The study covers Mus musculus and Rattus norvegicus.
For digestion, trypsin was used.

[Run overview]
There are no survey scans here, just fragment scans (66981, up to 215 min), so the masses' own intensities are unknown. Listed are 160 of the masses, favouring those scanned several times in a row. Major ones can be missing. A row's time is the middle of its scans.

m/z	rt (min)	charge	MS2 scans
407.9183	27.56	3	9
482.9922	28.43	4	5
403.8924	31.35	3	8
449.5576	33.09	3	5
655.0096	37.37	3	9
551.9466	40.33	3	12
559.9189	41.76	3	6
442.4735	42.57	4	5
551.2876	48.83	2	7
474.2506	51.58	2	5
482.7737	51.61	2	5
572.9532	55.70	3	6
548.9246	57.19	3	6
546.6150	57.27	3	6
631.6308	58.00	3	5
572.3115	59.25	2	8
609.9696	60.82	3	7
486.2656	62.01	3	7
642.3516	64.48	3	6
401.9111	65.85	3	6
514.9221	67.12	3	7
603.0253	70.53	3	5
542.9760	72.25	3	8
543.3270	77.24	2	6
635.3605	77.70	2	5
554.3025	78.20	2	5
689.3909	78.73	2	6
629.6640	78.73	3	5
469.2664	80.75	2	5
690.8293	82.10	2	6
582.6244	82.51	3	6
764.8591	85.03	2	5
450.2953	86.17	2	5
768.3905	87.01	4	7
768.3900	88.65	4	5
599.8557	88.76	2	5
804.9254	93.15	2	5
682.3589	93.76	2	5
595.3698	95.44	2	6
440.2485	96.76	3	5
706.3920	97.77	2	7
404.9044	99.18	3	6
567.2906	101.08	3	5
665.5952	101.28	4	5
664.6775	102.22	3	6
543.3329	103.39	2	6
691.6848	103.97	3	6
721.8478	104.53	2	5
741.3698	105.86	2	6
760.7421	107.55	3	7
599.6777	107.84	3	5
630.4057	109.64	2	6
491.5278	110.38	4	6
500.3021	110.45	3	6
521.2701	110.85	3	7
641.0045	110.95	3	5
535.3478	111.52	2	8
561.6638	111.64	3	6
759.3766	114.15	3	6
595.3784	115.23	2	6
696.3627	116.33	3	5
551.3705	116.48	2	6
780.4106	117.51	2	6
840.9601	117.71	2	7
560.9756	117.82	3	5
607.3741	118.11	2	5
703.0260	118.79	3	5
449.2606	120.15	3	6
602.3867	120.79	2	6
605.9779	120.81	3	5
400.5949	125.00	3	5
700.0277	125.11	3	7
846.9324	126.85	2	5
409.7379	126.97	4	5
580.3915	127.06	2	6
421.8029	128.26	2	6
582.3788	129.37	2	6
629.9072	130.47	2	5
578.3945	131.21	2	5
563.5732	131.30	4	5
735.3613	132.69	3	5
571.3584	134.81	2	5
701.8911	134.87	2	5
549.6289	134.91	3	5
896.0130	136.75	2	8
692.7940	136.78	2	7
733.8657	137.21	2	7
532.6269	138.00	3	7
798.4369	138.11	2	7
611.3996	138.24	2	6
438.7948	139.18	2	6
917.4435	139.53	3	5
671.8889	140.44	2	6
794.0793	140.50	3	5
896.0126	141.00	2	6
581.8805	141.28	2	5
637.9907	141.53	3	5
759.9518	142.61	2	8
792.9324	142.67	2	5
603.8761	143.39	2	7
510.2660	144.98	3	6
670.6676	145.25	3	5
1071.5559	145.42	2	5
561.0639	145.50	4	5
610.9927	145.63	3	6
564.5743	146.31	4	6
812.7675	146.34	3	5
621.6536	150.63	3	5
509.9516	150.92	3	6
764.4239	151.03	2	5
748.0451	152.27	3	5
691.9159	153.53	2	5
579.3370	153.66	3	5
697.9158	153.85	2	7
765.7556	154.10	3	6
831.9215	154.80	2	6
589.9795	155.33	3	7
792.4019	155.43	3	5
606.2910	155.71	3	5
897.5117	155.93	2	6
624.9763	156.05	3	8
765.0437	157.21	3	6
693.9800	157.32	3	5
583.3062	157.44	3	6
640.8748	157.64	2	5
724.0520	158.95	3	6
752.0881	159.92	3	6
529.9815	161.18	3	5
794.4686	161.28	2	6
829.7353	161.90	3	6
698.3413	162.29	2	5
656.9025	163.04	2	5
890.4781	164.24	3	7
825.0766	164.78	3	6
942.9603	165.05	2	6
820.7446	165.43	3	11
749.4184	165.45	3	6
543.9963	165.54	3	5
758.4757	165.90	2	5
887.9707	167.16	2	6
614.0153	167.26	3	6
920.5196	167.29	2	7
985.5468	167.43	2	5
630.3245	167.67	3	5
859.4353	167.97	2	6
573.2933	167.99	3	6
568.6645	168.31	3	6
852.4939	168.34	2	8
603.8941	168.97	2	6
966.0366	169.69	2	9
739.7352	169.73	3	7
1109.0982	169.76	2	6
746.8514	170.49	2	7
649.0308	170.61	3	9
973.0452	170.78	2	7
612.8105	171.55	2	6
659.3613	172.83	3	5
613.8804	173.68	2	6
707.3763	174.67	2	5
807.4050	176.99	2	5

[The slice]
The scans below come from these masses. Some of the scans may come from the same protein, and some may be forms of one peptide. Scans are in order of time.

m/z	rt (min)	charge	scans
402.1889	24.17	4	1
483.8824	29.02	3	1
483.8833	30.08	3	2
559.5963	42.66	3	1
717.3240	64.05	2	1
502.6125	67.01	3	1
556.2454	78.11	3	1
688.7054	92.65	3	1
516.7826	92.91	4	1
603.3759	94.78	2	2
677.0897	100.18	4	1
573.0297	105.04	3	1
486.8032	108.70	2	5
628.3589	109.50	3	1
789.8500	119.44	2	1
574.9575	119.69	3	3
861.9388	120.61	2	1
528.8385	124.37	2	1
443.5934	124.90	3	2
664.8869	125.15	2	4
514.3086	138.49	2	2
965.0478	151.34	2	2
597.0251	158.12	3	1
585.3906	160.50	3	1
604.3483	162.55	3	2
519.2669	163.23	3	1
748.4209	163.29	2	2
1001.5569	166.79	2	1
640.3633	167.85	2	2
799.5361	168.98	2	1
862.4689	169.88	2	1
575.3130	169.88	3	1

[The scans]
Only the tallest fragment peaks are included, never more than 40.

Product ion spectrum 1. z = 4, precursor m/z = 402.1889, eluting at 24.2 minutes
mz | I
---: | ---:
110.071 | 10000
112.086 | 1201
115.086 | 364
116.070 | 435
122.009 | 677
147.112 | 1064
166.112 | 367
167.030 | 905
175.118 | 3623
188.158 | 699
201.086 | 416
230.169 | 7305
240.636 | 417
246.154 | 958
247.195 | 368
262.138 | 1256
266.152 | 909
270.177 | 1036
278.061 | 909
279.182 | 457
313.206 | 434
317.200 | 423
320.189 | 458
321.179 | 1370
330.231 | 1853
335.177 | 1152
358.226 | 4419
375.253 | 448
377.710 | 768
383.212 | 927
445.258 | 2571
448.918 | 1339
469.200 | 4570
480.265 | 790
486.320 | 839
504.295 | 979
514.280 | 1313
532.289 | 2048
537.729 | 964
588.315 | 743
What it could be:
1. [TMT6plex]-QSSHC[Methylthio]QEAERR (99%)
From: Guanylate cyclase soluble subunit alpha-1 (Gucy1a1, P19686, Rattus norvegicus)
Identified fragments: 175.118 [y1], 166.112 [y2(2+)], 266.152 [y4(2+)], 469.200 [y7(2+)], 537.729 [y8(2+)], 358.226 [b1], 445.258 [b2], 532.289 [b3], 335.177 [b4(2+)], 313.206 [y2-H2O], 514.280 [b3-H2O], 330.231 [a1], 504.295 [a3], 201.086 [int EA], 278.061 [int C[Methylthio]Q], 110.071 [imm. H], 112.086 [imm. R-NH3], 230.169 [intact tag]

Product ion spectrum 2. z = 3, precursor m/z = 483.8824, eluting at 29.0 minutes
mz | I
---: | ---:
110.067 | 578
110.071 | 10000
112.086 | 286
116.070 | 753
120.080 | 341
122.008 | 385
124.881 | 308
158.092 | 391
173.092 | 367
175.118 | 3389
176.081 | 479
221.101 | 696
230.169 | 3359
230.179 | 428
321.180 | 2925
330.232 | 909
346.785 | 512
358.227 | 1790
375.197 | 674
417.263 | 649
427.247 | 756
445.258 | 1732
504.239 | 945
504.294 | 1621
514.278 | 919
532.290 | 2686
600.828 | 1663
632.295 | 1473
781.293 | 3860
Relative to scan 1, this peptide measures about 156.10 Da lighter. Recurring here: that scan's b1, b2, b3 and y1.
What it could be:
1. [TMT6plex]-QSSHC[Methylthio]QEAER (99%)
From: Guanylate cyclase soluble subunit alpha-1 (Gucy1a1, P19686, Rattus norvegicus)
Identified fragments: 175.118 [y1], 375.197 [y3], 504.239 [y4], 632.295 [y5], 781.293 [y6], 358.227 [b1], 445.258 [b2], 532.290 [b3], 158.092 [y1-NH3], 427.247 [b2-H2O], 514.278 [b3-H2O], 330.232 [a1], 417.263 [a2], 504.294 [a3], 110.071 [imm. H], 112.086 [imm. R-NH3], 230.169 [intact tag]

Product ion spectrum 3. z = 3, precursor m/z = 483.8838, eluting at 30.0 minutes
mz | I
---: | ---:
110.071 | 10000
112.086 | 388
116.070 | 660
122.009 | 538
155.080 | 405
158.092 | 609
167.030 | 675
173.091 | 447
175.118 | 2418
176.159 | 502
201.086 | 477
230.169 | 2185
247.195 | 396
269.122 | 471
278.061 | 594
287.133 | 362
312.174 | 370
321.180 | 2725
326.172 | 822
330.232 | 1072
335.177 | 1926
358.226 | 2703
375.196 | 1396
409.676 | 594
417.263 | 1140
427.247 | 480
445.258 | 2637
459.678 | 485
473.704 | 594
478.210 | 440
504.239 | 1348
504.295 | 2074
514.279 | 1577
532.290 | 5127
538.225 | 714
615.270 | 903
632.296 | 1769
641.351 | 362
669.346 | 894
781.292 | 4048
Same precursor as scan 2. Recurring here: that scan's b1, b2, b3, y1, y3, y4, y5 and y6.
What it could be:
1. [TMT6plex]-QSSHC[Methylthio]QEAER (99%)
From: Guanylate cyclase soluble subunit alpha-1 (Gucy1a1, P19686, Rattus norvegicus)
Identified fragments: 175.118 [y1], 375.196 [y3], 504.239 [y4], 632.296 [y5], 781.292 [y6], 459.678 [y7(2+)], 358.226 [b1], 445.258 [b2], 532.290 [b3], 669.346 [b4], 335.177 [b4(2+)], 409.676 [b5(2+)], 473.704 [b6(2+)], 538.225 [b7(2+)], 158.092 [y1-NH3], 287.133 [y2-NH3], 615.270 [y5-NH3], 427.247 [b2-H2O], 514.279 [b3-H2O], 326.172 [b4-H2O(2+)], 330.232 [a1], 417.263 [a2], 504.295 [a3], 641.351 [a4], 478.210 [precursor-NH3(3+)], 173.091 [int EA-CO], 201.086 [int EA], 278.061 [int C[Methylthio]Q], 110.071 [imm. H], 112.086 [imm. R-NH3], 230.169 [intact tag]

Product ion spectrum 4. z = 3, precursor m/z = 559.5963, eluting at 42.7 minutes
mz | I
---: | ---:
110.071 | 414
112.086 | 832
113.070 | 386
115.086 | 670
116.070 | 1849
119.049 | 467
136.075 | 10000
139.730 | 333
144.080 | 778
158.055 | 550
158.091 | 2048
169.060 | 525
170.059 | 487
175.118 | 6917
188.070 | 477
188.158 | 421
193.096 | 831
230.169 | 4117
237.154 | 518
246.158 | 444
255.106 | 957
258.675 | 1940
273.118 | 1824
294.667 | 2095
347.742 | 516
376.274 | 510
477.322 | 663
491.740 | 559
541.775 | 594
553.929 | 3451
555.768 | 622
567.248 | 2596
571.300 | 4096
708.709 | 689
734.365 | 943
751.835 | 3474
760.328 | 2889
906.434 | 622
What it could be:
1. [TMT6plex]-SRDYSGSQGGYDR (90%)
From: RNA-binding protein 3 (Rbm3, Q925G0, Rattus norvegicus)
Identified fragments: 175.118 [y1], 567.248 [y5], 237.154 [b2(2+)], 294.667 [b3(2+)], 491.740 [b7(2+)], 555.768 [b8(2+)], 751.835 [b12(2+)], 158.091 [y1-NH3], 273.118 [y2-NH3], 571.300 [b3-NH3], 734.365 [b4-NH3], 112.086 [imm. R-NH3], 136.075 [imm. Y], 230.169 [intact tag]

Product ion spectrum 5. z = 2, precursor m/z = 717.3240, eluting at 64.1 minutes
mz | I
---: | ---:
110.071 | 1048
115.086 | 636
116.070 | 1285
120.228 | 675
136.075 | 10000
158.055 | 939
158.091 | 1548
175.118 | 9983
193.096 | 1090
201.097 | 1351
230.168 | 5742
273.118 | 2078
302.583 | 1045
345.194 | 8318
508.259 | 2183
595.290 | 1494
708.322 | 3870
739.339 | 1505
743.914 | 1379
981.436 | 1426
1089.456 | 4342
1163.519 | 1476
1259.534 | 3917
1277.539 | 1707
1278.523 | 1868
What it could be:
1. [TMT6plex]-DYSGSQGGYDR (99%)
From: RNA-binding protein 3 (Rbm3, Q925G0, Rattus norvegicus)
Identified fragments: 175.118 [y1], 1089.456 [y10], 345.194 [b1], 508.259 [b2], 595.290 [b3], 739.339 [b5], 981.436 [b8], 1259.534 [b10], 158.091 [y1-NH3], 273.118 [y2-NH3], 708.322 [precursor-H2O(2+)], 136.075 [imm. Y], 230.168 [intact tag]

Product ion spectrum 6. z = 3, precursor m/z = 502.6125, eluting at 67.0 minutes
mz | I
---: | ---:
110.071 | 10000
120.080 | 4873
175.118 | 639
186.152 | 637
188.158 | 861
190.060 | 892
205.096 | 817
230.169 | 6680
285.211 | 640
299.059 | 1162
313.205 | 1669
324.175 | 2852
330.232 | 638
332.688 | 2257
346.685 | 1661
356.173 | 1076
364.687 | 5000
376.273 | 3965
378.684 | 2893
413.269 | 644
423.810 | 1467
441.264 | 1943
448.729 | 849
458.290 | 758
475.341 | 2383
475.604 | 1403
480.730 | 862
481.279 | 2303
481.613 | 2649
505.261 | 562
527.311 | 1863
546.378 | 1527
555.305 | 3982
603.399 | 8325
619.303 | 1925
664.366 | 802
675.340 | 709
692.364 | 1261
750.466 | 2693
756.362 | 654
What it could be:
1. [TMT6plex]-M[Oxidation]QNHFGAVK[TMT6plex] (99%)
From: Nuclear pore complex protein Nup54 (Nup54, P70582, Rattus norvegicus)
Identified fragments: 376.273 [y1], 475.341 [y2], 546.378 [y3], 603.399 [y4], 750.466 [y5], 505.261 [b2], 619.303 [b3], 756.362 [b4], 378.684 [b4(2+)], 480.730 [b6(2+)], 441.264 [b2-CH4SO], 555.305 [b3-CH4SO], 692.364 [b4-CH4SO], 481.279 [precursor-CH4SO(3+)], 205.096 [int FG], 110.071 [imm. H], 120.080 [imm. F], 230.169 [intact tag], 481.613 [precursor-CH4SO(3+)+i]

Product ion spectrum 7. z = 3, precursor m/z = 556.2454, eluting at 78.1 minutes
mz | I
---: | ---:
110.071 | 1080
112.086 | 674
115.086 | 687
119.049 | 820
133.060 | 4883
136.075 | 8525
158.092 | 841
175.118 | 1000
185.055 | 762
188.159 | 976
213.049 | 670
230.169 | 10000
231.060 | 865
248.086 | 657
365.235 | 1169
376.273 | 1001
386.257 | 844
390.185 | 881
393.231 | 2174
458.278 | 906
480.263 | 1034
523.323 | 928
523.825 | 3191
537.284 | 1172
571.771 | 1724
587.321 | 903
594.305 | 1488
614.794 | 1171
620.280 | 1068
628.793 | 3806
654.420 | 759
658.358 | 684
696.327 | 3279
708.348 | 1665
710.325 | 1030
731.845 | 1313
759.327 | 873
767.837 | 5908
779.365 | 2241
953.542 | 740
What it could be:
1. [TMT6plex]-YSGGNYRDNYDN (99%)
From: RNA-binding protein 3 (Rbm3, Q925G0, Rattus norvegicus)
Identified fragments: 133.060 [y1], 248.086 [y2], 393.231 [b1], 480.263 [b2], 537.284 [b3], 594.305 [b4], 708.348 [b5], 571.771 [b8(2+)], 628.793 [b9(2+)], 710.325 [b10(2+)], 767.837 [b11(2+)], 231.060 [y2-NH3], 620.280 [b9-NH3(2+)], 759.327 [b11-NH3(2+)], 365.235 [a1], 112.086 [imm. R-NH3], 136.075 [imm. Y], 230.169 [intact tag]

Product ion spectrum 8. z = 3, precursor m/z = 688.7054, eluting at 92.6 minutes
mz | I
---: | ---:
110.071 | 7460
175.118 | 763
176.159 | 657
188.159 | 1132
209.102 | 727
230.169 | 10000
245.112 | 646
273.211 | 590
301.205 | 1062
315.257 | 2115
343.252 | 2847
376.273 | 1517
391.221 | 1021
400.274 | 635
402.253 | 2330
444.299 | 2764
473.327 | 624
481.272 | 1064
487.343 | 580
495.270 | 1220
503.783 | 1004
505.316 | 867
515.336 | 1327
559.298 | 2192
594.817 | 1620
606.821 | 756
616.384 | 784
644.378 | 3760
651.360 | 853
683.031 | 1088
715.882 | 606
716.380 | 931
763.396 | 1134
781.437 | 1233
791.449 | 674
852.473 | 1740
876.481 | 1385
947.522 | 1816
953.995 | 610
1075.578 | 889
What it could be:
1. [TMT6plex]-ATLEHAHQALEEEK[TMT6plex] (99%)
From: Guanylate cyclase soluble subunit alpha-1 (Gucy1a1, P19686, Rattus norvegicus)
Identified fragments: 376.273 [y1], 505.316 [y2], 763.396 [y4], 876.481 [y5], 947.522 [y6], 1075.578 [y7], 606.821 [y8(2+)], 301.205 [b1], 402.253 [b2], 515.336 [b3], 644.378 [b4], 781.437 [b5], 391.221 [b5(2+)], 852.473 [b6], 495.270 [b7(2+)], 559.298 [b8(2+)], 594.817 [b9(2+)], 651.360 [b10(2+)], 715.882 [b11(2+)], 273.211 [a1], 487.343 [a3], 616.384 [a4], 683.031 [precursor-NH3(3+)], 209.102 [int HA], 110.071 [imm. H], 230.169 [intact tag], 716.380 [b11(2+)+i]

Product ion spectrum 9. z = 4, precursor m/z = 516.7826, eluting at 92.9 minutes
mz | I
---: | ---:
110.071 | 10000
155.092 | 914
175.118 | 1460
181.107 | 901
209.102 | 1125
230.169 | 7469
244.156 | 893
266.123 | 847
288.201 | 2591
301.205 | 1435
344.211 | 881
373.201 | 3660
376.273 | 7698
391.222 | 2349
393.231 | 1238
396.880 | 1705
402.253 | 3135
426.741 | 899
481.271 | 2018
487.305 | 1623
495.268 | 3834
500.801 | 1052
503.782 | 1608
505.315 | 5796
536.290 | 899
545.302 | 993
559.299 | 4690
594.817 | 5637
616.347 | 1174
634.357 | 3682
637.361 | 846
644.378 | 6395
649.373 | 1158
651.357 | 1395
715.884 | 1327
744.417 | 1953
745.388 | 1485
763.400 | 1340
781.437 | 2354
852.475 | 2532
The same neutral mass as scan 8, in a different charge state and at about the same time. Recurring here: that scan's b7(2+), b8(2+), b9(2+), b10(2+), b11(2+), y1, y2 and y4.
What it could be:
1. [TMT6plex]-ATLEHAHQALEEEK[TMT6plex] (99%)
From: Guanylate cyclase soluble subunit alpha-1 (Gucy1a1, P19686, Rattus norvegicus)
Identified fragments: 376.273 [y1], 505.315 [y2], 634.357 [y3], 763.400 [y4], 301.205 [b1], 402.253 [b2], 644.378 [b4], 781.437 [b5], 391.222 [b5(2+)], 852.475 [b6], 426.741 [b6(2+)], 495.268 [b7(2+)], 559.299 [b8(2+)], 373.201 [b8(3+)], 594.817 [b9(2+)], 396.880 [b9(3+)], 651.357 [b10(2+)], 715.884 [b11(2+)], 487.305 [y2-H2O], 244.156 [y2-H2O(2+)], 616.347 [y3-H2O], 745.388 [y4-H2O], 181.107 [int HA-CO], 209.102 [int HA], 266.123 [int HQ], 110.071 [imm. H], 230.169 [intact tag]

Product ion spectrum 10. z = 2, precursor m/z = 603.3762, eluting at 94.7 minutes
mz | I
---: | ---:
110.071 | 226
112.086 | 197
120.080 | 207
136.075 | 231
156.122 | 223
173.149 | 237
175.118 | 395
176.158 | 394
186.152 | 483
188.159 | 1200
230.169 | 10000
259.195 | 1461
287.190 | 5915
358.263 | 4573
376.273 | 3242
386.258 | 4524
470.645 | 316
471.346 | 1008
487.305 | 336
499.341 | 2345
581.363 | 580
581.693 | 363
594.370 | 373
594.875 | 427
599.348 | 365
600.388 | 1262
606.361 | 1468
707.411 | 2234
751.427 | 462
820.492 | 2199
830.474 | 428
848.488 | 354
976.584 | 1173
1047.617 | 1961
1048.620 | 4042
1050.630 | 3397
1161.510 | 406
What it could be:
1. [TMT6plex]-GVLTTEK[TMT6plex] (99%)
From: Golgi phosphoprotein 3 (Golph3, Q9ERE4, Rattus norvegicus)
Identified fragments: 376.273 [y1], 606.361 [y3], 707.411 [y4], 820.492 [y5], 287.190 [b1], 386.258 [b2], 499.341 [b3], 600.388 [b4], 830.474 [b6], 487.305 [y2-H2O], 259.195 [a1], 358.263 [a2], 471.346 [a3], 594.370 [precursor-H2O(2+)], 230.169 [intact tag], 594.875 [precursor-H2O(2+)+i]

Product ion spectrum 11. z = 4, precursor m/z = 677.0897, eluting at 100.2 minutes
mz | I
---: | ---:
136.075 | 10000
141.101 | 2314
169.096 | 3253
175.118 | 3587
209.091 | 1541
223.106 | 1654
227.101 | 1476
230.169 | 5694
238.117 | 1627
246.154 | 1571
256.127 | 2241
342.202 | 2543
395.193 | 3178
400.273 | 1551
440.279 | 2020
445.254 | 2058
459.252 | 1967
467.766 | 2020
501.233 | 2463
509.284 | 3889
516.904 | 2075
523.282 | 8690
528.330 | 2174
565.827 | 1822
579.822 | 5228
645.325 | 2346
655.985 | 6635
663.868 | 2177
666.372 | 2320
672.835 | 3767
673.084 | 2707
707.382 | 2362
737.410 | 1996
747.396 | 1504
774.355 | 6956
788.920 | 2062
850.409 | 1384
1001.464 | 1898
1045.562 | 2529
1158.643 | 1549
What it could be:
1. [TMT6plex]-ARPEAYQIPASYQPDEEERAR (99%)
From: RanBP-type and C3HC4-type zinc finger-containing protein 1 (Rbck1, Q62921, Rattus norvegicus)
Identified fragments: 175.118 [y1], 246.154 [y2], 395.193 [y6(2+)], 1001.464 [y8], 501.233 [y8(2+)], 774.355 [y13(2+)], 342.202 [b4(2+)], 459.252 [b6(2+)], 1045.562 [b7], 523.282 [b7(2+)], 1158.643 [b8], 579.822 [b8(2+)], 663.868 [b10(2+)], 707.382 [b11(2+)], 788.920 [b12(2+)], 440.279 [b2-NH3], 666.372 [b4-NH3], 737.410 [b5-NH3], 672.835 [precursor-NH3(4+)], 141.101 [int PA-CO], 169.096 [int PA], 209.091 [int PE-H2O], 227.101 [int PE], 238.117 [int PAS-H2O], 256.127 [int PAS], 136.075 [imm. Y], 230.169 [intact tag], 673.084 [precursor-NH3(4+)+i]

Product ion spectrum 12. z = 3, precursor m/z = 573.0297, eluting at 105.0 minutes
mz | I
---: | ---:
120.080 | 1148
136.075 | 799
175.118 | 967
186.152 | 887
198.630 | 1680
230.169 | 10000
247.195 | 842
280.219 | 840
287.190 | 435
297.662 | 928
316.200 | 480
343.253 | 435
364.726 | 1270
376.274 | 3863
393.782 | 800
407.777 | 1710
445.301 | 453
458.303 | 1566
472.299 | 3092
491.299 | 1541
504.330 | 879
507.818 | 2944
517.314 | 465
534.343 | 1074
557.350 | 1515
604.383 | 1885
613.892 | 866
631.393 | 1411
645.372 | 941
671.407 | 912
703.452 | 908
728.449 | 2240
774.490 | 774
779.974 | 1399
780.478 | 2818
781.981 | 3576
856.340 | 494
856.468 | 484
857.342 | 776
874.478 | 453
What it could be:
1. [TMT6plex]-K[TMT6plex]VQEAVLDK[TMT6plex] (99%)
From: Golgi phosphoprotein 3 (Golph3, Q9ERE4, Rattus norvegicus)
Identified fragments: 376.274 [y1], 491.299 [y2], 604.383 [y3], 703.452 [y4], 774.490 [y5], 407.777 [b3(2+)], 472.299 [b4(2+)], 507.818 [b5(2+)], 557.350 [b6(2+)], 613.892 [b7(2+)], 671.407 [b8(2+)], 230.169 [intact tag]

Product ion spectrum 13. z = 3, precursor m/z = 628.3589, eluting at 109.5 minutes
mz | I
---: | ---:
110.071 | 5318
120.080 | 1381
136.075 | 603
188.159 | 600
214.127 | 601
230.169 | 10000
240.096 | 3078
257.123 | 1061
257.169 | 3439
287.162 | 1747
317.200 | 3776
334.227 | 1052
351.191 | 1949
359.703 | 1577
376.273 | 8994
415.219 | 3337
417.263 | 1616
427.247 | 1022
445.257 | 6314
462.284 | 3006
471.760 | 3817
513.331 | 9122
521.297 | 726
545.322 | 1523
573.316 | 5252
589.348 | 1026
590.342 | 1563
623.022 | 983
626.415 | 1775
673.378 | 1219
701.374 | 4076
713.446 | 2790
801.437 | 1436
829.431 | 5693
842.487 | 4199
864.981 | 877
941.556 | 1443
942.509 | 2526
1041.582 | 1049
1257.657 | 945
What it could be:
1. [TMT6plex]-SQQQQLVESLHK[TMT6plex] (99%)
From: Nuclear pore complex protein Nup54 (Nup54, P70582, Rattus norvegicus)
Identified fragments: 376.273 [y1], 513.331 [y2], 257.169 [y2(2+)], 626.415 [y3], 713.446 [y4], 842.487 [y5], 941.556 [y6], 317.200 [b1], 445.257 [b2], 573.316 [b3], 701.374 [b4], 829.431 [b5], 942.509 [b6], 1041.582 [b7], 1257.657 [b9], 427.247 [b2-H2O], 417.263 [a2], 545.322 [a3], 673.378 [a4], 801.437 [a5], 257.123 [int QQ], 110.071 [imm. H], 230.169 [intact tag]

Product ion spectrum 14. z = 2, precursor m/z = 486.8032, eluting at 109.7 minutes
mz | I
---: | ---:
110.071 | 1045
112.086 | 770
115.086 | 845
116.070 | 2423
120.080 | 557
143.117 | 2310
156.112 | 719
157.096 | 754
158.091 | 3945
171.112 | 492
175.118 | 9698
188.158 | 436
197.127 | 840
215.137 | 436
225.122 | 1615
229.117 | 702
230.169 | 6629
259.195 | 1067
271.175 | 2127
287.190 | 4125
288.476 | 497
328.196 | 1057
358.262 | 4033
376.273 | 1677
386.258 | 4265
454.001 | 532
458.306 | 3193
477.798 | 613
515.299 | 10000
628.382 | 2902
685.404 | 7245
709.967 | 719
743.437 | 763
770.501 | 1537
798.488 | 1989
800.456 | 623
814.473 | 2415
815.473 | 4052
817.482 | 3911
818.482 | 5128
What it could be:
1. [TMT6plex]-GVELGLR (98%)
From: Adenylate cyclase type 6 (Adcy6, Q01341, Mus musculus)
Identified fragments: 175.118 [y1], 458.306 [y4], 287.190 [b1], 386.258 [b2], 515.299 [b3], 628.382 [b4], 685.404 [b5], 798.488 [b6], 158.091 [y1-NH3], 271.175 [y2-NH3], 328.196 [y3-NH3], 259.195 [a1], 358.262 [a2], 477.798 [precursor-H2O(2+)], 143.117 [int LG-CO], 171.112 [int LG], 229.117 [int VE], 112.086 [imm. R-NH3], 230.169 [intact tag]

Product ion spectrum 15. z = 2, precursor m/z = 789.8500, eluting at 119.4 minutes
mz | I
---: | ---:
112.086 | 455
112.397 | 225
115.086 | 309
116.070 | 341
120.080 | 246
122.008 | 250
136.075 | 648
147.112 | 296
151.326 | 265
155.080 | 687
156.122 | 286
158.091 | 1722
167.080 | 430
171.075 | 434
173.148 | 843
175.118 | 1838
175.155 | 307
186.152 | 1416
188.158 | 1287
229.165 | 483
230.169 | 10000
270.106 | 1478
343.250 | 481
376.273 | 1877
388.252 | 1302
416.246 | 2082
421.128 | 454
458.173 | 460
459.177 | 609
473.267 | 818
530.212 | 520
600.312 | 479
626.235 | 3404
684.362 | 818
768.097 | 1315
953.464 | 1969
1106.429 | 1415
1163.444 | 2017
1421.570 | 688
What it could be:
1. [TMT6plex]-WGPGGPGDTSGGC[Methylthio]R (90%)
From: RanBP-type and C3HC4-type zinc finger-containing protein 1 (Rbck1, Q62921, Rattus norvegicus)
Identified fragments: 175.118 [y1], 626.235 [y6], 1106.429 [y12], 1163.444 [y13], 416.246 [b1], 473.267 [b2], 684.362 [b5], 953.464 [b8], 158.091 [y1-NH3], 421.128 [y4-NH3], 388.252 [a1], 270.106 [int PGD], 112.086 [imm. R-NH3], 230.169 [intact tag]

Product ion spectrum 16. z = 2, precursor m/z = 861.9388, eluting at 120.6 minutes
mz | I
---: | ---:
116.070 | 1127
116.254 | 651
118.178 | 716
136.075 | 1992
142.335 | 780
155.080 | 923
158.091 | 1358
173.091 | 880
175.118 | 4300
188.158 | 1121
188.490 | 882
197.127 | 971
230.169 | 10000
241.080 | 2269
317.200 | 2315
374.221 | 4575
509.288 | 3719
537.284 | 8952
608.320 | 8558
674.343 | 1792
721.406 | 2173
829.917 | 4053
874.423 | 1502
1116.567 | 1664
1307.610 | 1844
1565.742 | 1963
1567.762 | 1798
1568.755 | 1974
What it could be:
1. [TMT6plex]-SGYAIQAEEEQLR (99%)
From: Nuclear pore complex protein Nup54 (Nup54, P70582, Rattus norvegicus)
Identified fragments: 175.118 [y1], 674.343 [y5], 874.423 [y7], 317.200 [b1], 374.221 [b2], 537.284 [b3], 608.320 [b4], 721.406 [b5], 158.091 [y1-NH3], 509.288 [a3], 136.075 [imm. Y], 230.169 [intact tag]

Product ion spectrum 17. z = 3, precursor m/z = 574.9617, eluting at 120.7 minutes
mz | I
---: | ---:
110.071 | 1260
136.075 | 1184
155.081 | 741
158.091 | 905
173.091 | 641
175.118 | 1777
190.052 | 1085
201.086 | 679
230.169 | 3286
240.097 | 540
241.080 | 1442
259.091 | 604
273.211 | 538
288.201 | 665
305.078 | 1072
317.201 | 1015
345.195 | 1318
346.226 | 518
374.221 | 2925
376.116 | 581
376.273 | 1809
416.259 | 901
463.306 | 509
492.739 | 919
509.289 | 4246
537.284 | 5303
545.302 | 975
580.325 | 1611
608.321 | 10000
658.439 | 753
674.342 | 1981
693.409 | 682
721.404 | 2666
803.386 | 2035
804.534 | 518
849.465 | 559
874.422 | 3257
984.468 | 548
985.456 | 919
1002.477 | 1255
The same neutral mass as scan 16, in a different charge state and at about the same time. The peaks in common include scan 16's b1, b2, b3, b4, b5, y1, y5 and y7.
What it could be:
1. [TMT6plex]-SGYAIQAEEEQLR (99%)
From: Nuclear pore complex protein Nup54 (Nup54, P70582, Rattus norvegicus)
Identified fragments: 175.118 [y1], 288.201 [y2], 416.259 [y3], 545.302 [y4], 674.342 [y5], 803.386 [y6], 874.422 [y7], 1002.477 [y8], 317.201 [b1], 374.221 [b2], 537.284 [b3], 608.321 [b4], 721.404 [b5], 849.465 [b6], 158.091 [y1-NH3], 984.468 [y8-H2O], 985.456 [y8-NH3], 492.739 [y8-H2O(2+)], 346.226 [a2], 509.289 [a3], 580.325 [a4], 693.409 [a5], 173.091 [int AE-CO], 201.086 [int AE], 241.080 [int EE-H2O], 259.091 [int EE], 136.075 [imm. Y], 230.169 [intact tag]

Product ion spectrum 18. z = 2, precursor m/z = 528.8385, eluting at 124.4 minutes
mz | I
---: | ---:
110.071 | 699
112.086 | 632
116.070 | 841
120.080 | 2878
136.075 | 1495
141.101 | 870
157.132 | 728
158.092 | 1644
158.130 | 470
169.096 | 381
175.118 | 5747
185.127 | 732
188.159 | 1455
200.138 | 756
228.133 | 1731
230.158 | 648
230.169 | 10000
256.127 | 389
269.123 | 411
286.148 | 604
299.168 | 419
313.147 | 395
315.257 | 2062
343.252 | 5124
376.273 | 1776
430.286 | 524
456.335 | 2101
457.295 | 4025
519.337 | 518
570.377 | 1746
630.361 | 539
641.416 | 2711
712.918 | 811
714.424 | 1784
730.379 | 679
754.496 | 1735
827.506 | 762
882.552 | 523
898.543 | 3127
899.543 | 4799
What it could be:
1. [TMT6plex]-LNLALQR (98%)
From: Guanylate cyclase soluble subunit alpha-1 (Gucy1a1, P19686, Rattus norvegicus)
Identified fragments: 175.118 [y1], 714.424 [y6], 343.252 [b1], 457.295 [b2], 570.377 [b3], 641.416 [b4], 754.496 [b5], 882.552 [b6], 158.092 [y1-NH3], 286.148 [y2-NH3], 315.257 [a1], 299.168 [int NLA], 112.086 [imm. R-NH3], 230.169 [intact tag]

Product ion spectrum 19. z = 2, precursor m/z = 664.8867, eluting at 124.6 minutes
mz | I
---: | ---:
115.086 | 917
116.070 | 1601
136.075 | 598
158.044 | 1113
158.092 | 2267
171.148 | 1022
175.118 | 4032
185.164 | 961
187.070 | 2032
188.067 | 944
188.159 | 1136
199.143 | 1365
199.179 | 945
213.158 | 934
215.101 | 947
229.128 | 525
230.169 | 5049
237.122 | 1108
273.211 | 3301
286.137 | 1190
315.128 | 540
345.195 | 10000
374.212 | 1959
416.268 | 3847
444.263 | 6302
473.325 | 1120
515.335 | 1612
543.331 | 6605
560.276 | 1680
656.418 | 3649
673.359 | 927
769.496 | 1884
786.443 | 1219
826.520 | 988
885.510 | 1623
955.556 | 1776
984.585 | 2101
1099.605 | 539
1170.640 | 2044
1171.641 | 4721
What it could be:
1. [TMT6plex]-DVVLIGEQAR (99%)
From: Guanylate cyclase soluble subunit alpha-1 (Gucy1a1, P19686, Rattus norvegicus)
Identified fragments: 175.118 [y1], 374.212 [y3], 560.276 [y5], 673.359 [y6], 786.443 [y7], 885.510 [y8], 984.585 [y9], 345.195 [b1], 444.263 [b2], 543.331 [b3], 656.418 [b4], 769.496 [b5], 826.520 [b6], 955.556 [b7], 158.092 [y1-NH3], 229.128 [y2-NH3], 416.268 [a2], 515.335 [a3], 171.148 [int VV-CO], 185.164 [int VL-CO], 187.070 [int GE], 199.143 [int VV], 213.158 [int VL], 315.128 [int GEQ], 230.169 [intact tag]

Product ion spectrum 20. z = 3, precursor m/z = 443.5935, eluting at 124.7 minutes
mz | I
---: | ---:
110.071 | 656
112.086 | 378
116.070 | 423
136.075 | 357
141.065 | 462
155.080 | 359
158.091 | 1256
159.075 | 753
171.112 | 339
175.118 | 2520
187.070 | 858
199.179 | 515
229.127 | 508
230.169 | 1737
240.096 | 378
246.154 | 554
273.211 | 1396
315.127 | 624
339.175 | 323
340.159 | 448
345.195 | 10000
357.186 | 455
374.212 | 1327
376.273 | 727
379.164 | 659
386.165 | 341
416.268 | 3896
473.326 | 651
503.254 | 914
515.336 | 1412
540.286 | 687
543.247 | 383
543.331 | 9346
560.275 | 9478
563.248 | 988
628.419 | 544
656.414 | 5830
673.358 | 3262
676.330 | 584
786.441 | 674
Same neutral mass as scan 19, at another charge and at about the same time. Recurring here: that scan's b1, b3, b4, y1, y3, y5, y6 and y7.
What it could be:
1. [TMT6plex]-DVVLIGEQAR (99%)
From: Guanylate cyclase soluble subunit alpha-1 (Gucy1a1, P19686, Rattus norvegicus)
Identified fragments: 175.118 [y1], 246.154 [y2], 374.212 [y3], 503.254 [y4], 560.275 [y5], 673.358 [y6], 786.441 [y7], 345.195 [b1], 543.331 [b3], 656.414 [b4], 158.091 [y1-NH3], 229.127 [y2-NH3], 357.186 [y3-NH3], 543.247 [y5-NH3], 416.268 [a2], 515.336 [a3], 628.419 [a4], 159.075 [int GE-CO], 171.112 [int IG], 187.070 [int GE], 315.127 [int GEQ], 386.165 [int GEQA], 112.086 [imm. R-NH3], 230.169 [intact tag]

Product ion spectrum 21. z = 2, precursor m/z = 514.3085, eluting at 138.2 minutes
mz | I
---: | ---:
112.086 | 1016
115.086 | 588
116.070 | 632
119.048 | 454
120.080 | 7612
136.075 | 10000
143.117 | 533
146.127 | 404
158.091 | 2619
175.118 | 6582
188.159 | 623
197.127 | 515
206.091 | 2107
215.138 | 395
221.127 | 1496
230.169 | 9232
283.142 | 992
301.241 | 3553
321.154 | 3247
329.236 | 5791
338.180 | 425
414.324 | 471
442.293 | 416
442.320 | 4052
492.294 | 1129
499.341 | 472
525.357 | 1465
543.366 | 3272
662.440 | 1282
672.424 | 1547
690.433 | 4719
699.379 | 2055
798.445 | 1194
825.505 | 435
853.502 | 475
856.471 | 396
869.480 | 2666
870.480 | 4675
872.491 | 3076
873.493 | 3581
What it could be: no confident match

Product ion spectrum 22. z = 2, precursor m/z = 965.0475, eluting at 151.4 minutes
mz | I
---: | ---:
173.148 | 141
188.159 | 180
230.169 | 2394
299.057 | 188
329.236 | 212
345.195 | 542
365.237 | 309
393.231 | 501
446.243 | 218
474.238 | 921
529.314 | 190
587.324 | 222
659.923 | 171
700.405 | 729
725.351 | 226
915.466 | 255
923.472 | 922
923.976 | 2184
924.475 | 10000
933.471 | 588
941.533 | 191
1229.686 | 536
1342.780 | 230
What it could be: not identified

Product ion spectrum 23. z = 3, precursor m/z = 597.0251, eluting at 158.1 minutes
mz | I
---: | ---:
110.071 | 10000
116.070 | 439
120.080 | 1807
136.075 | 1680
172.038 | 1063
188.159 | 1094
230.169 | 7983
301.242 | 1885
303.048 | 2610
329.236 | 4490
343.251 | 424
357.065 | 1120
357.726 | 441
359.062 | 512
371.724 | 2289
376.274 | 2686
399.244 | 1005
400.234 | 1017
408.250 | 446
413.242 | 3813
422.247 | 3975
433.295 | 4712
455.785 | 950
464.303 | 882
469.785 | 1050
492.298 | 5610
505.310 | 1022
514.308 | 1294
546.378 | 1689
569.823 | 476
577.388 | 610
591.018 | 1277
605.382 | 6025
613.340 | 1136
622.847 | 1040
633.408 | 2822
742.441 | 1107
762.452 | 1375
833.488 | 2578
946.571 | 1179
What it could be:
1. [TMT6plex]-VYLHTLAESIGK[TMT6plex] (99%)
From: Guanylate cyclase soluble subunit alpha-1 (Gucy1a1, P19686, Rattus norvegicus)
Identified fragments: 376.274 [y1], 433.295 [y2], 546.378 [y3], 633.408 [y4], 762.452 [y5], 833.488 [y6], 946.571 [y7], 329.236 [b1], 492.298 [b2], 605.382 [b3], 742.441 [b4], 371.724 [b4(2+)], 422.247 [b5(2+)], 514.308 [b7(2+)], 413.242 [b5-H2O(2+)], 469.785 [b6-H2O(2+)], 569.823 [b8-H2O(2+)], 613.340 [b9-H2O(2+)], 301.242 [a1], 464.303 [a2], 577.388 [a3], 591.018 [precursor-H2O(3+)], 110.071 [imm. H], 136.075 [imm. Y], 230.169 [intact tag]

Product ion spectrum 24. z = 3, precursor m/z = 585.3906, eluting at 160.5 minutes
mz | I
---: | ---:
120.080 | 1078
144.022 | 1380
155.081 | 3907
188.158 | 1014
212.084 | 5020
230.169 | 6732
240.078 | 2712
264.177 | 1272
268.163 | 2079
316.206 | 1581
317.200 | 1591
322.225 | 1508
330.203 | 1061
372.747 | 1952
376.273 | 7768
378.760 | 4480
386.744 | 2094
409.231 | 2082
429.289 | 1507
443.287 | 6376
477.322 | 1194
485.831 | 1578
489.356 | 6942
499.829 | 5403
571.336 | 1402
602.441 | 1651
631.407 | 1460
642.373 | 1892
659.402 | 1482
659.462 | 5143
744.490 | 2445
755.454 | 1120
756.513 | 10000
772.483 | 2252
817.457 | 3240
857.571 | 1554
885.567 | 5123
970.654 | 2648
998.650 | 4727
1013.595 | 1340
What it could be:
1. [TMT6plex]-RTTALLLPGIIK[TMT6plex] (99%)
From: Guanylate cyclase soluble subunit alpha-1 (Gucy1a1, P19686, Rattus norvegicus)
Identified fragments: 376.273 [y1], 489.356 [y2], 602.441 [y3], 659.462 [y4], 756.513 [y5], 378.760 [y5(2+)], 659.402 [b4], 330.203 [b4(2+)], 772.483 [b5], 386.744 [b5(2+)], 885.567 [b6], 443.287 [b6(2+)], 998.650 [b7], 499.829 [b7(2+)], 571.336 [b3-NH3], 642.373 [b4-NH3], 755.454 [b5-NH3], 631.407 [a4], 744.490 [a5], 857.571 [a6], 970.654 [a7], 155.081 [int PG], 268.163 [int LPG], 230.169 [intact tag]

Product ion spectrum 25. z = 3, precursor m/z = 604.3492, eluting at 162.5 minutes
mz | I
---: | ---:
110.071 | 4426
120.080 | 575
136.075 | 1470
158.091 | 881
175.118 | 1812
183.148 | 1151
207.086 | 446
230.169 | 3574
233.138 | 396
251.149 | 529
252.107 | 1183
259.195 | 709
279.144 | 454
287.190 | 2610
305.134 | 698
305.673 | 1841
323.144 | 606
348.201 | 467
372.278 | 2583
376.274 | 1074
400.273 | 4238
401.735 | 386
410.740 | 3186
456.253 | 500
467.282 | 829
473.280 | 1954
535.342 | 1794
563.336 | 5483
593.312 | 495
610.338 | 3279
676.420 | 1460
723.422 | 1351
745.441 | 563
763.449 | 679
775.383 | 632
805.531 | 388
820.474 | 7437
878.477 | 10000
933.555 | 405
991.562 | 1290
What it could be:
1. [TMT6plex]-GLYLSDIPIHNALR (99%)
From: Guanylate cyclase soluble subunit alpha-1 (Gucy1a1, P19686, Rattus norvegicus)
Identified fragments: 175.118 [y1], 473.280 [y4], 610.338 [y5], 305.673 [y5(2+)], 723.422 [y6], 820.474 [y7], 410.740 [y7(2+)], 933.555 [y8], 467.282 [y8(2+)], 287.190 [b1], 400.273 [b2], 563.336 [b3], 676.420 [b4], 763.449 [b5], 878.477 [b6], 991.562 [b7], 158.091 [y1-NH3], 456.253 [y4-NH3], 593.312 [y5-NH3], 745.441 [b5-H2O], 259.195 [a1], 372.278 [a2], 535.342 [a3], 251.149 [int IH], 252.107 [int HN], 323.144 [int HNA], 348.201 [int PIH], 110.071 [imm. H], 136.075 [imm. Y], 230.169 [intact tag]

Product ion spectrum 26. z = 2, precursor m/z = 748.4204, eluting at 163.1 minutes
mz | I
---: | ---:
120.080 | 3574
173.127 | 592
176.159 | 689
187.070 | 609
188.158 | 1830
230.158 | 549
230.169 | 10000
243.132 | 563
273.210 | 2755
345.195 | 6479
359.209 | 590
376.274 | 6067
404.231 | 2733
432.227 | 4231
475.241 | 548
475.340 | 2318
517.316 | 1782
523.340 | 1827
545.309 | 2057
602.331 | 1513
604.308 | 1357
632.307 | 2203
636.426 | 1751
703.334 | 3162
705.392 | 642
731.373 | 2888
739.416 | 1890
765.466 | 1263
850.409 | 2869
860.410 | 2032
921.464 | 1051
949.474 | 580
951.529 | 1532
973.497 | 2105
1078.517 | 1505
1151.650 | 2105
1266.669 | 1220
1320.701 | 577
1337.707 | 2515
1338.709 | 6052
What it could be:
1. [TMT6plex]-DSLGEELFK[TMT6plex] (99%)
From: Guanylate cyclase soluble subunit alpha-1 (Gucy1a1, P19686, Rattus norvegicus)
Identified fragments: 376.274 [y1], 523.340 [y2], 636.426 [y3], 765.466 [y4], 951.529 [y6], 1151.650 [y8], 345.195 [b1], 432.227 [b2], 545.309 [b3], 602.331 [b4], 731.373 [b5], 860.410 [b6], 973.497 [b7], 404.231 [a2], 517.316 [a3], 739.416 [precursor-H2O(2+)], 187.070 [int GE], 243.132 [int EL], 120.080 [imm. F], 230.169 [intact tag]

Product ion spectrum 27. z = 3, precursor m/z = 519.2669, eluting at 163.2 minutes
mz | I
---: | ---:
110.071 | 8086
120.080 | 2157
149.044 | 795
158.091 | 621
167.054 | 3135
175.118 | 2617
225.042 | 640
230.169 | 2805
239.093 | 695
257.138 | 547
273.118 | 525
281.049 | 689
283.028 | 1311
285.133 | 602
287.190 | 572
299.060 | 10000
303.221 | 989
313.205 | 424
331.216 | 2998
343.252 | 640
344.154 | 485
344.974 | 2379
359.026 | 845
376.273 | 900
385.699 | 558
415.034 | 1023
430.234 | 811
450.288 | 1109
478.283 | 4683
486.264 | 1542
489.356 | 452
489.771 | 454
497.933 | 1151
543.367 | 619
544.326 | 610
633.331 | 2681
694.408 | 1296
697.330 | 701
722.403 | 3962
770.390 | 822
What it could be:
1. [TMT6plex]-TFPFHFM[Oxidation]LDR (99%)
From: Guanylate cyclase soluble subunit alpha-1 (Gucy1a1, P19686, Rattus norvegicus)
Identified fragments: 175.118 [y1], 697.330 [y5], 331.216 [b1], 478.283 [b2], 722.403 [b4], 430.234 [b5(2+)], 158.091 [y1-NH3], 273.118 [y2-NH3], 486.264 [y4-CH4SO], 633.331 [y5-CH4SO], 770.390 [y6-CH4SO], 303.221 [a1], 450.288 [a2], 694.408 [a4], 497.933 [precursor-CH4SO(3+)], 257.138 [int FH-CO], 285.133 [int FH], 110.071 [imm. H], 120.080 [imm. F], 230.169 [intact tag]

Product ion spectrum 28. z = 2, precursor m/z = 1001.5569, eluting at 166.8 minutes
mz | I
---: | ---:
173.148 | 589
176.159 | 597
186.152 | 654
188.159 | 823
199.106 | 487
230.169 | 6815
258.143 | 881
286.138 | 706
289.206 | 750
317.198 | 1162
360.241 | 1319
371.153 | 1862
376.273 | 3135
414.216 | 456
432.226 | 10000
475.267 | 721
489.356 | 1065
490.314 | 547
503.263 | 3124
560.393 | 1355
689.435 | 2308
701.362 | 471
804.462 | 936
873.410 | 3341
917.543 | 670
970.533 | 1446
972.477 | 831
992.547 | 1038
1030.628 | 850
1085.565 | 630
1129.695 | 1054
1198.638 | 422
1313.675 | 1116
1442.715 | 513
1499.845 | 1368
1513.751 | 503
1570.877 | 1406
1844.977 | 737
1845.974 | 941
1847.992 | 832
What it could be:
1. [TMT6plex]-SDAPTGDVLLDEALK[TMT6plex] (99%)
From: Golgi phosphoprotein 3 (Golph3, Q9ERE4, Rattus norvegicus)
Identified fragments: 376.273 [y1], 489.356 [y2], 560.393 [y3], 689.435 [y4], 804.462 [y5], 917.543 [y6], 1030.628 [y7], 1129.695 [y8], 1499.845 [y12], 1570.877 [y13], 317.198 [b1], 432.226 [b2], 503.263 [b3], 701.362 [b5], 873.410 [b7], 972.477 [b8], 1085.565 [b9], 1198.638 [b10], 1313.675 [b11], 1442.715 [b12], 1513.751 [b13], 414.216 [b2-H2O], 289.206 [a1], 475.267 [a3], 992.547 [precursor-H2O(2+)], 199.106 [int PT], 371.153 [int PTGD], 230.169 [intact tag]

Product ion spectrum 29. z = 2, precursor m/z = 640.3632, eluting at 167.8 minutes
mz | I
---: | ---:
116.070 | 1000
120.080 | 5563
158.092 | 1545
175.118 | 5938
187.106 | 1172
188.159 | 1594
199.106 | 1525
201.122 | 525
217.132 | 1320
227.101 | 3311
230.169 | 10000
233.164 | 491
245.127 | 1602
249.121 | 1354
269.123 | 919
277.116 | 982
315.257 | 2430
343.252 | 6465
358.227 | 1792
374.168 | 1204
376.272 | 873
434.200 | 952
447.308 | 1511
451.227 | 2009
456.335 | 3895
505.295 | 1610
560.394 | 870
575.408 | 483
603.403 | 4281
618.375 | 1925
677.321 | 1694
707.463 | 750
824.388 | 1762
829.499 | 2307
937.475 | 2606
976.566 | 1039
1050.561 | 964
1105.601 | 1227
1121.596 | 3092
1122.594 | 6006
What it could be:
1. [TMT6plex]-LIFPEFER (99%)
From: Guanylate cyclase soluble subunit alpha-1 (Gucy1a1, P19686, Rattus norvegicus)
Identified fragments: 175.118 [y1], 451.227 [y3], 677.321 [y5], 824.388 [y6], 937.475 [y7], 343.252 [b1], 456.335 [b2], 603.403 [b3], 829.499 [b5], 976.566 [b6], 1105.601 [b7], 158.092 [y1-NH3], 434.200 [y3-NH3], 315.257 [a1], 575.408 [a3], 199.106 [int PE-CO], 217.132 [int FP-CO], 227.101 [int PE], 245.127 [int FP], 249.121 [int EF-CO], 277.116 [int EF], 374.168 [int FPE], 120.080 [imm. F], 230.169 [intact tag]

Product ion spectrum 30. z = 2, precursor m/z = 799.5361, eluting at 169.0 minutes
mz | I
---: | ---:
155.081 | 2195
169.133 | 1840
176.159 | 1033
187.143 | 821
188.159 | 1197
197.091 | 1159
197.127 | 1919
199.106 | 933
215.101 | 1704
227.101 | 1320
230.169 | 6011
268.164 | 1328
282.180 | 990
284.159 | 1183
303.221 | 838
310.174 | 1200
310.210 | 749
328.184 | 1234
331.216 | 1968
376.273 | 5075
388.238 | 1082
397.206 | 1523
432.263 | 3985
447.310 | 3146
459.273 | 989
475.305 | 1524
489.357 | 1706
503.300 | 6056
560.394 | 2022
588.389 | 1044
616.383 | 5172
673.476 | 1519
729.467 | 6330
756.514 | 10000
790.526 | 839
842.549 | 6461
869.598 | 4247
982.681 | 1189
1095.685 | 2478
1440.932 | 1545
Compared with scan 24, this peptide measures about 156.09 Da lighter. Recurring here: scan 24's y1, y2 and y5. Shifted by that mass: that scan's b4 to 503.300 (b3 here), b5 to 616.383 (b4 here), b6 to 729.467 (b5 here), b7 to 842.549 (b6 here).
What it could be:
1. [TMT6plex]-TTALLLPGIIK[TMT6plex] (99%)
From: Guanylate cyclase soluble subunit alpha-1 (Gucy1a1, P19686, Rattus norvegicus)
Identified fragments: 376.273 [y1], 489.357 [y2], 756.514 [y5], 869.598 [y6], 982.681 [y7], 331.216 [b1], 432.263 [b2], 503.300 [b3], 616.383 [b4], 729.467 [b5], 842.549 [b6], 303.221 [a1], 475.305 [a3], 588.389 [a4], 790.526 [precursor-H2O(2+)], 155.081 [int PG], 268.164 [int LPG], 230.169 [intact tag]

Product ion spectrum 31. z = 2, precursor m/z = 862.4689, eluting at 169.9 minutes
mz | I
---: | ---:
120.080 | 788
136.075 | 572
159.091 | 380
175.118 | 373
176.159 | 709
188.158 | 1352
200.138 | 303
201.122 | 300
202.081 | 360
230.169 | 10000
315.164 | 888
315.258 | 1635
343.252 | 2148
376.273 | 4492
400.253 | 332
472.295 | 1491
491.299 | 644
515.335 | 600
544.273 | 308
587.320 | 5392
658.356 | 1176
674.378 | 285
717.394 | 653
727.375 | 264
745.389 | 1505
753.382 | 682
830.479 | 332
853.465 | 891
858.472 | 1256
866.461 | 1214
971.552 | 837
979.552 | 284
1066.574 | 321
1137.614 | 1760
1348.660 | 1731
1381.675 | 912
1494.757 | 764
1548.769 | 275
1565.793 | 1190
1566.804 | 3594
What it could be:
1. [TMT6plex]-LEDASILC[Methylthio]LDK[TMT6plex] (99%)
From: Guanylate cyclase soluble subunit alpha-1 (Gucy1a1, P19686, Rattus norvegicus)
Identified fragments: 376.273 [y1], 491.299 [y2], 753.382 [y4], 866.461 [y5], 979.552 [y6], 1066.574 [y7], 1137.614 [y8], 1381.675 [y10], 343.252 [b1], 472.295 [b2], 587.320 [b3], 658.356 [b4], 745.389 [b5], 858.472 [b6], 971.552 [b7], 1348.660 [b10], 727.375 [b5-H2O], 315.258 [a1], 717.394 [a5], 830.479 [a6], 853.465 [precursor-H2O(2+)], 201.122 [int SI], 230.169 [intact tag]

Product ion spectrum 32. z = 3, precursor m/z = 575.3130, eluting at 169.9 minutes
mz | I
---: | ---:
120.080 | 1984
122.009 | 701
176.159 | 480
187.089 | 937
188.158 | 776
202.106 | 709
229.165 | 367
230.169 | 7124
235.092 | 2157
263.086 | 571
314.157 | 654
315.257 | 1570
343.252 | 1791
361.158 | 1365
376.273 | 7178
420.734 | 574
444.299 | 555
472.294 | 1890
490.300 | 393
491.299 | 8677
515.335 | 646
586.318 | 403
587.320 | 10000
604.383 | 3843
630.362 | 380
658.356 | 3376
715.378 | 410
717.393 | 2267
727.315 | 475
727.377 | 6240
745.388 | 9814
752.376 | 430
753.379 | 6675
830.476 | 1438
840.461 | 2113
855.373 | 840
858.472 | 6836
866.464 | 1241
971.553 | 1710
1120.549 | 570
Same neutral mass as scan 31, at another charge and at about the same time. The peaks in common include scan 31's b4, b5, b6, b7, y1, y2, y4 and y5.
What it could be:
1. [TMT6plex]-LEDASILC[Methylthio]LDK[TMT6plex] (99%)
From: Guanylate cyclase soluble subunit alpha-1 (Gucy1a1, P19686, Rattus norvegicus)
Identified fragments: 376.273 [y1], 491.299 [y2], 604.383 [y3], 753.379 [y4], 866.464 [y5], 343.252 [b1], 472.294 [b2], 587.320 [b3], 658.356 [b4], 745.388 [b5], 858.472 [b6], 971.553 [b7], 1120.549 [b8], 727.377 [b5-H2O], 840.461 [b6-H2O], 315.257 [a1], 444.299 [a2], 630.362 [a4], 717.393 [a5], 830.476 [a6], 235.092 [int LC[Methylthio]-CO], 263.086 [int LC[Methylthio]], 230.169 [intact tag]

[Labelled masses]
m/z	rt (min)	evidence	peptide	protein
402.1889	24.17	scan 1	[TMT6plex]-QSSHC[Methylthio]QEAERR	Gucy1a1
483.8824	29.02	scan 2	[TMT6plex]-QSSHC[Methylthio]QEAER	Gucy1a1
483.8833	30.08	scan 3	[TMT6plex]-QSSHC[Methylthio]QEAER	Gucy1a1
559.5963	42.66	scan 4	[TMT6plex]-SRDYSGSQGGYDR	Rbm3
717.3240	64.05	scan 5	[TMT6plex]-DYSGSQGGYDR	Rbm3
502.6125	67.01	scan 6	[TMT6plex]-M[Oxidation]QNHFGAVK[TMT6plex]	Nup54
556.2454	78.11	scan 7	[TMT6plex]-YSGGNYRDNYDN	Rbm3
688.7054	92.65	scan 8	[TMT6plex]-ATLEHAHQALEEEK[TMT6plex]	Gucy1a1
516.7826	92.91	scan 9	[TMT6plex]-ATLEHAHQALEEEK[TMT6plex]	Gucy1a1
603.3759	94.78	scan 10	[TMT6plex]-GVLTTEK[TMT6plex]	Golph3
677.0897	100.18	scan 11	[TMT6plex]-ARPEAYQIPASYQPDEEERAR	Rbck1
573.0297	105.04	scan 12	[TMT6plex]-K[TMT6plex]VQEAVLDK[TMT6plex]	Golph3
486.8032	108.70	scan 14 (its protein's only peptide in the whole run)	[TMT6plex]-GVELGLR	Adcy6 (rests on one peptide)
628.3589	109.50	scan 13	[TMT6plex]-SQQQQLVESLHK[TMT6plex]	Nup54
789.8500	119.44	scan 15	[TMT6plex]-WGPGGPGDTSGGC[Methylthio]R	Rbck1
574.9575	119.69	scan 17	[TMT6plex]-SGYAIQAEEEQLR	Nup54
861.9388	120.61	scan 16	[TMT6plex]-SGYAIQAEEEQLR	Nup54
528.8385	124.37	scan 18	[TMT6plex]-LNLALQR	Gucy1a1
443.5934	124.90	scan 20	[TMT6plex]-DVVLIGEQAR	Gucy1a1
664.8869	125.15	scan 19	[TMT6plex]-DVVLIGEQAR	Gucy1a1
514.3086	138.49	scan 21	unknown	-
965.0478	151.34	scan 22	unknown	-
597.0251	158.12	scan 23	[TMT6plex]-VYLHTLAESIGK[TMT6plex]	Gucy1a1
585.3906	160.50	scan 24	[TMT6plex]-RTTALLLPGIIK[TMT6plex]	Gucy1a1
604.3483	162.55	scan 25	[TMT6plex]-GLYLSDIPIHNALR	Gucy1a1
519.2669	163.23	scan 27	[TMT6plex]-TFPFHFM[Oxidation]LDR	Gucy1a1
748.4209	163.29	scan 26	[TMT6plex]-DSLGEELFK[TMT6plex]	Gucy1a1
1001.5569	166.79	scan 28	[TMT6plex]-SDAPTGDVLLDEALK[TMT6plex]	Golph3
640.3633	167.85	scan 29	[TMT6plex]-LIFPEFER	Gucy1a1
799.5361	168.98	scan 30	[TMT6plex]-TTALLLPGIIK[TMT6plex]	Gucy1a1
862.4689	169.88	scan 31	[TMT6plex]-LEDASILC[Methylthio]LDK[TMT6plex]	Gucy1a1
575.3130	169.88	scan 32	[TMT6plex]-LEDASILC[Methylthio]LDK[TMT6plex]	Gucy1a1

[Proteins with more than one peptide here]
- Scans 1, 2, 3, 8, 9, 18, 19, 20, 23, 24, 25, 26, 27, 29, 30, 31 and 32: 13 peptides of Guanylate cyclase soluble subunit alpha-1 (Gucy1a1, P19686, Rattus norvegicus). These scans cover residues 68-94, 133-141, 171-181, 184-194, 208-219, 284-293, 396-419 and 433-446 of its 690 residues.
- Scans 4, 5 and 7: 3 peptides of RNA-binding protein 3 (Rbm3, Q925G0, Rattus norvegicus). These scans cover residues 131-155 of its 155 residues.
- Scans 6, 13, 16 and 17: 3 peptides of Nuclear pore complex protein Nup54 (Nup54, P70582, Rattus norvegicus). These scans cover residues 207-218, 402-414 and 443-451 of its 510 residues.
- Scans 10, 12 and 28: 3 peptides of Golgi phosphoprotein 3 (Golph3, Q9ERE4, Rattus norvegicus). These scans cover residues 124-138, 185-191 and 216-224 of its 298 residues.
- Scans 11 and 15: 2 peptides of RanBP-type and C3HC4-type zinc finger-containing protein 1 (Rbck1, Q62921, Rattus norvegicus). These scans cover residues 217-237 and 479-492 of its 508 residues.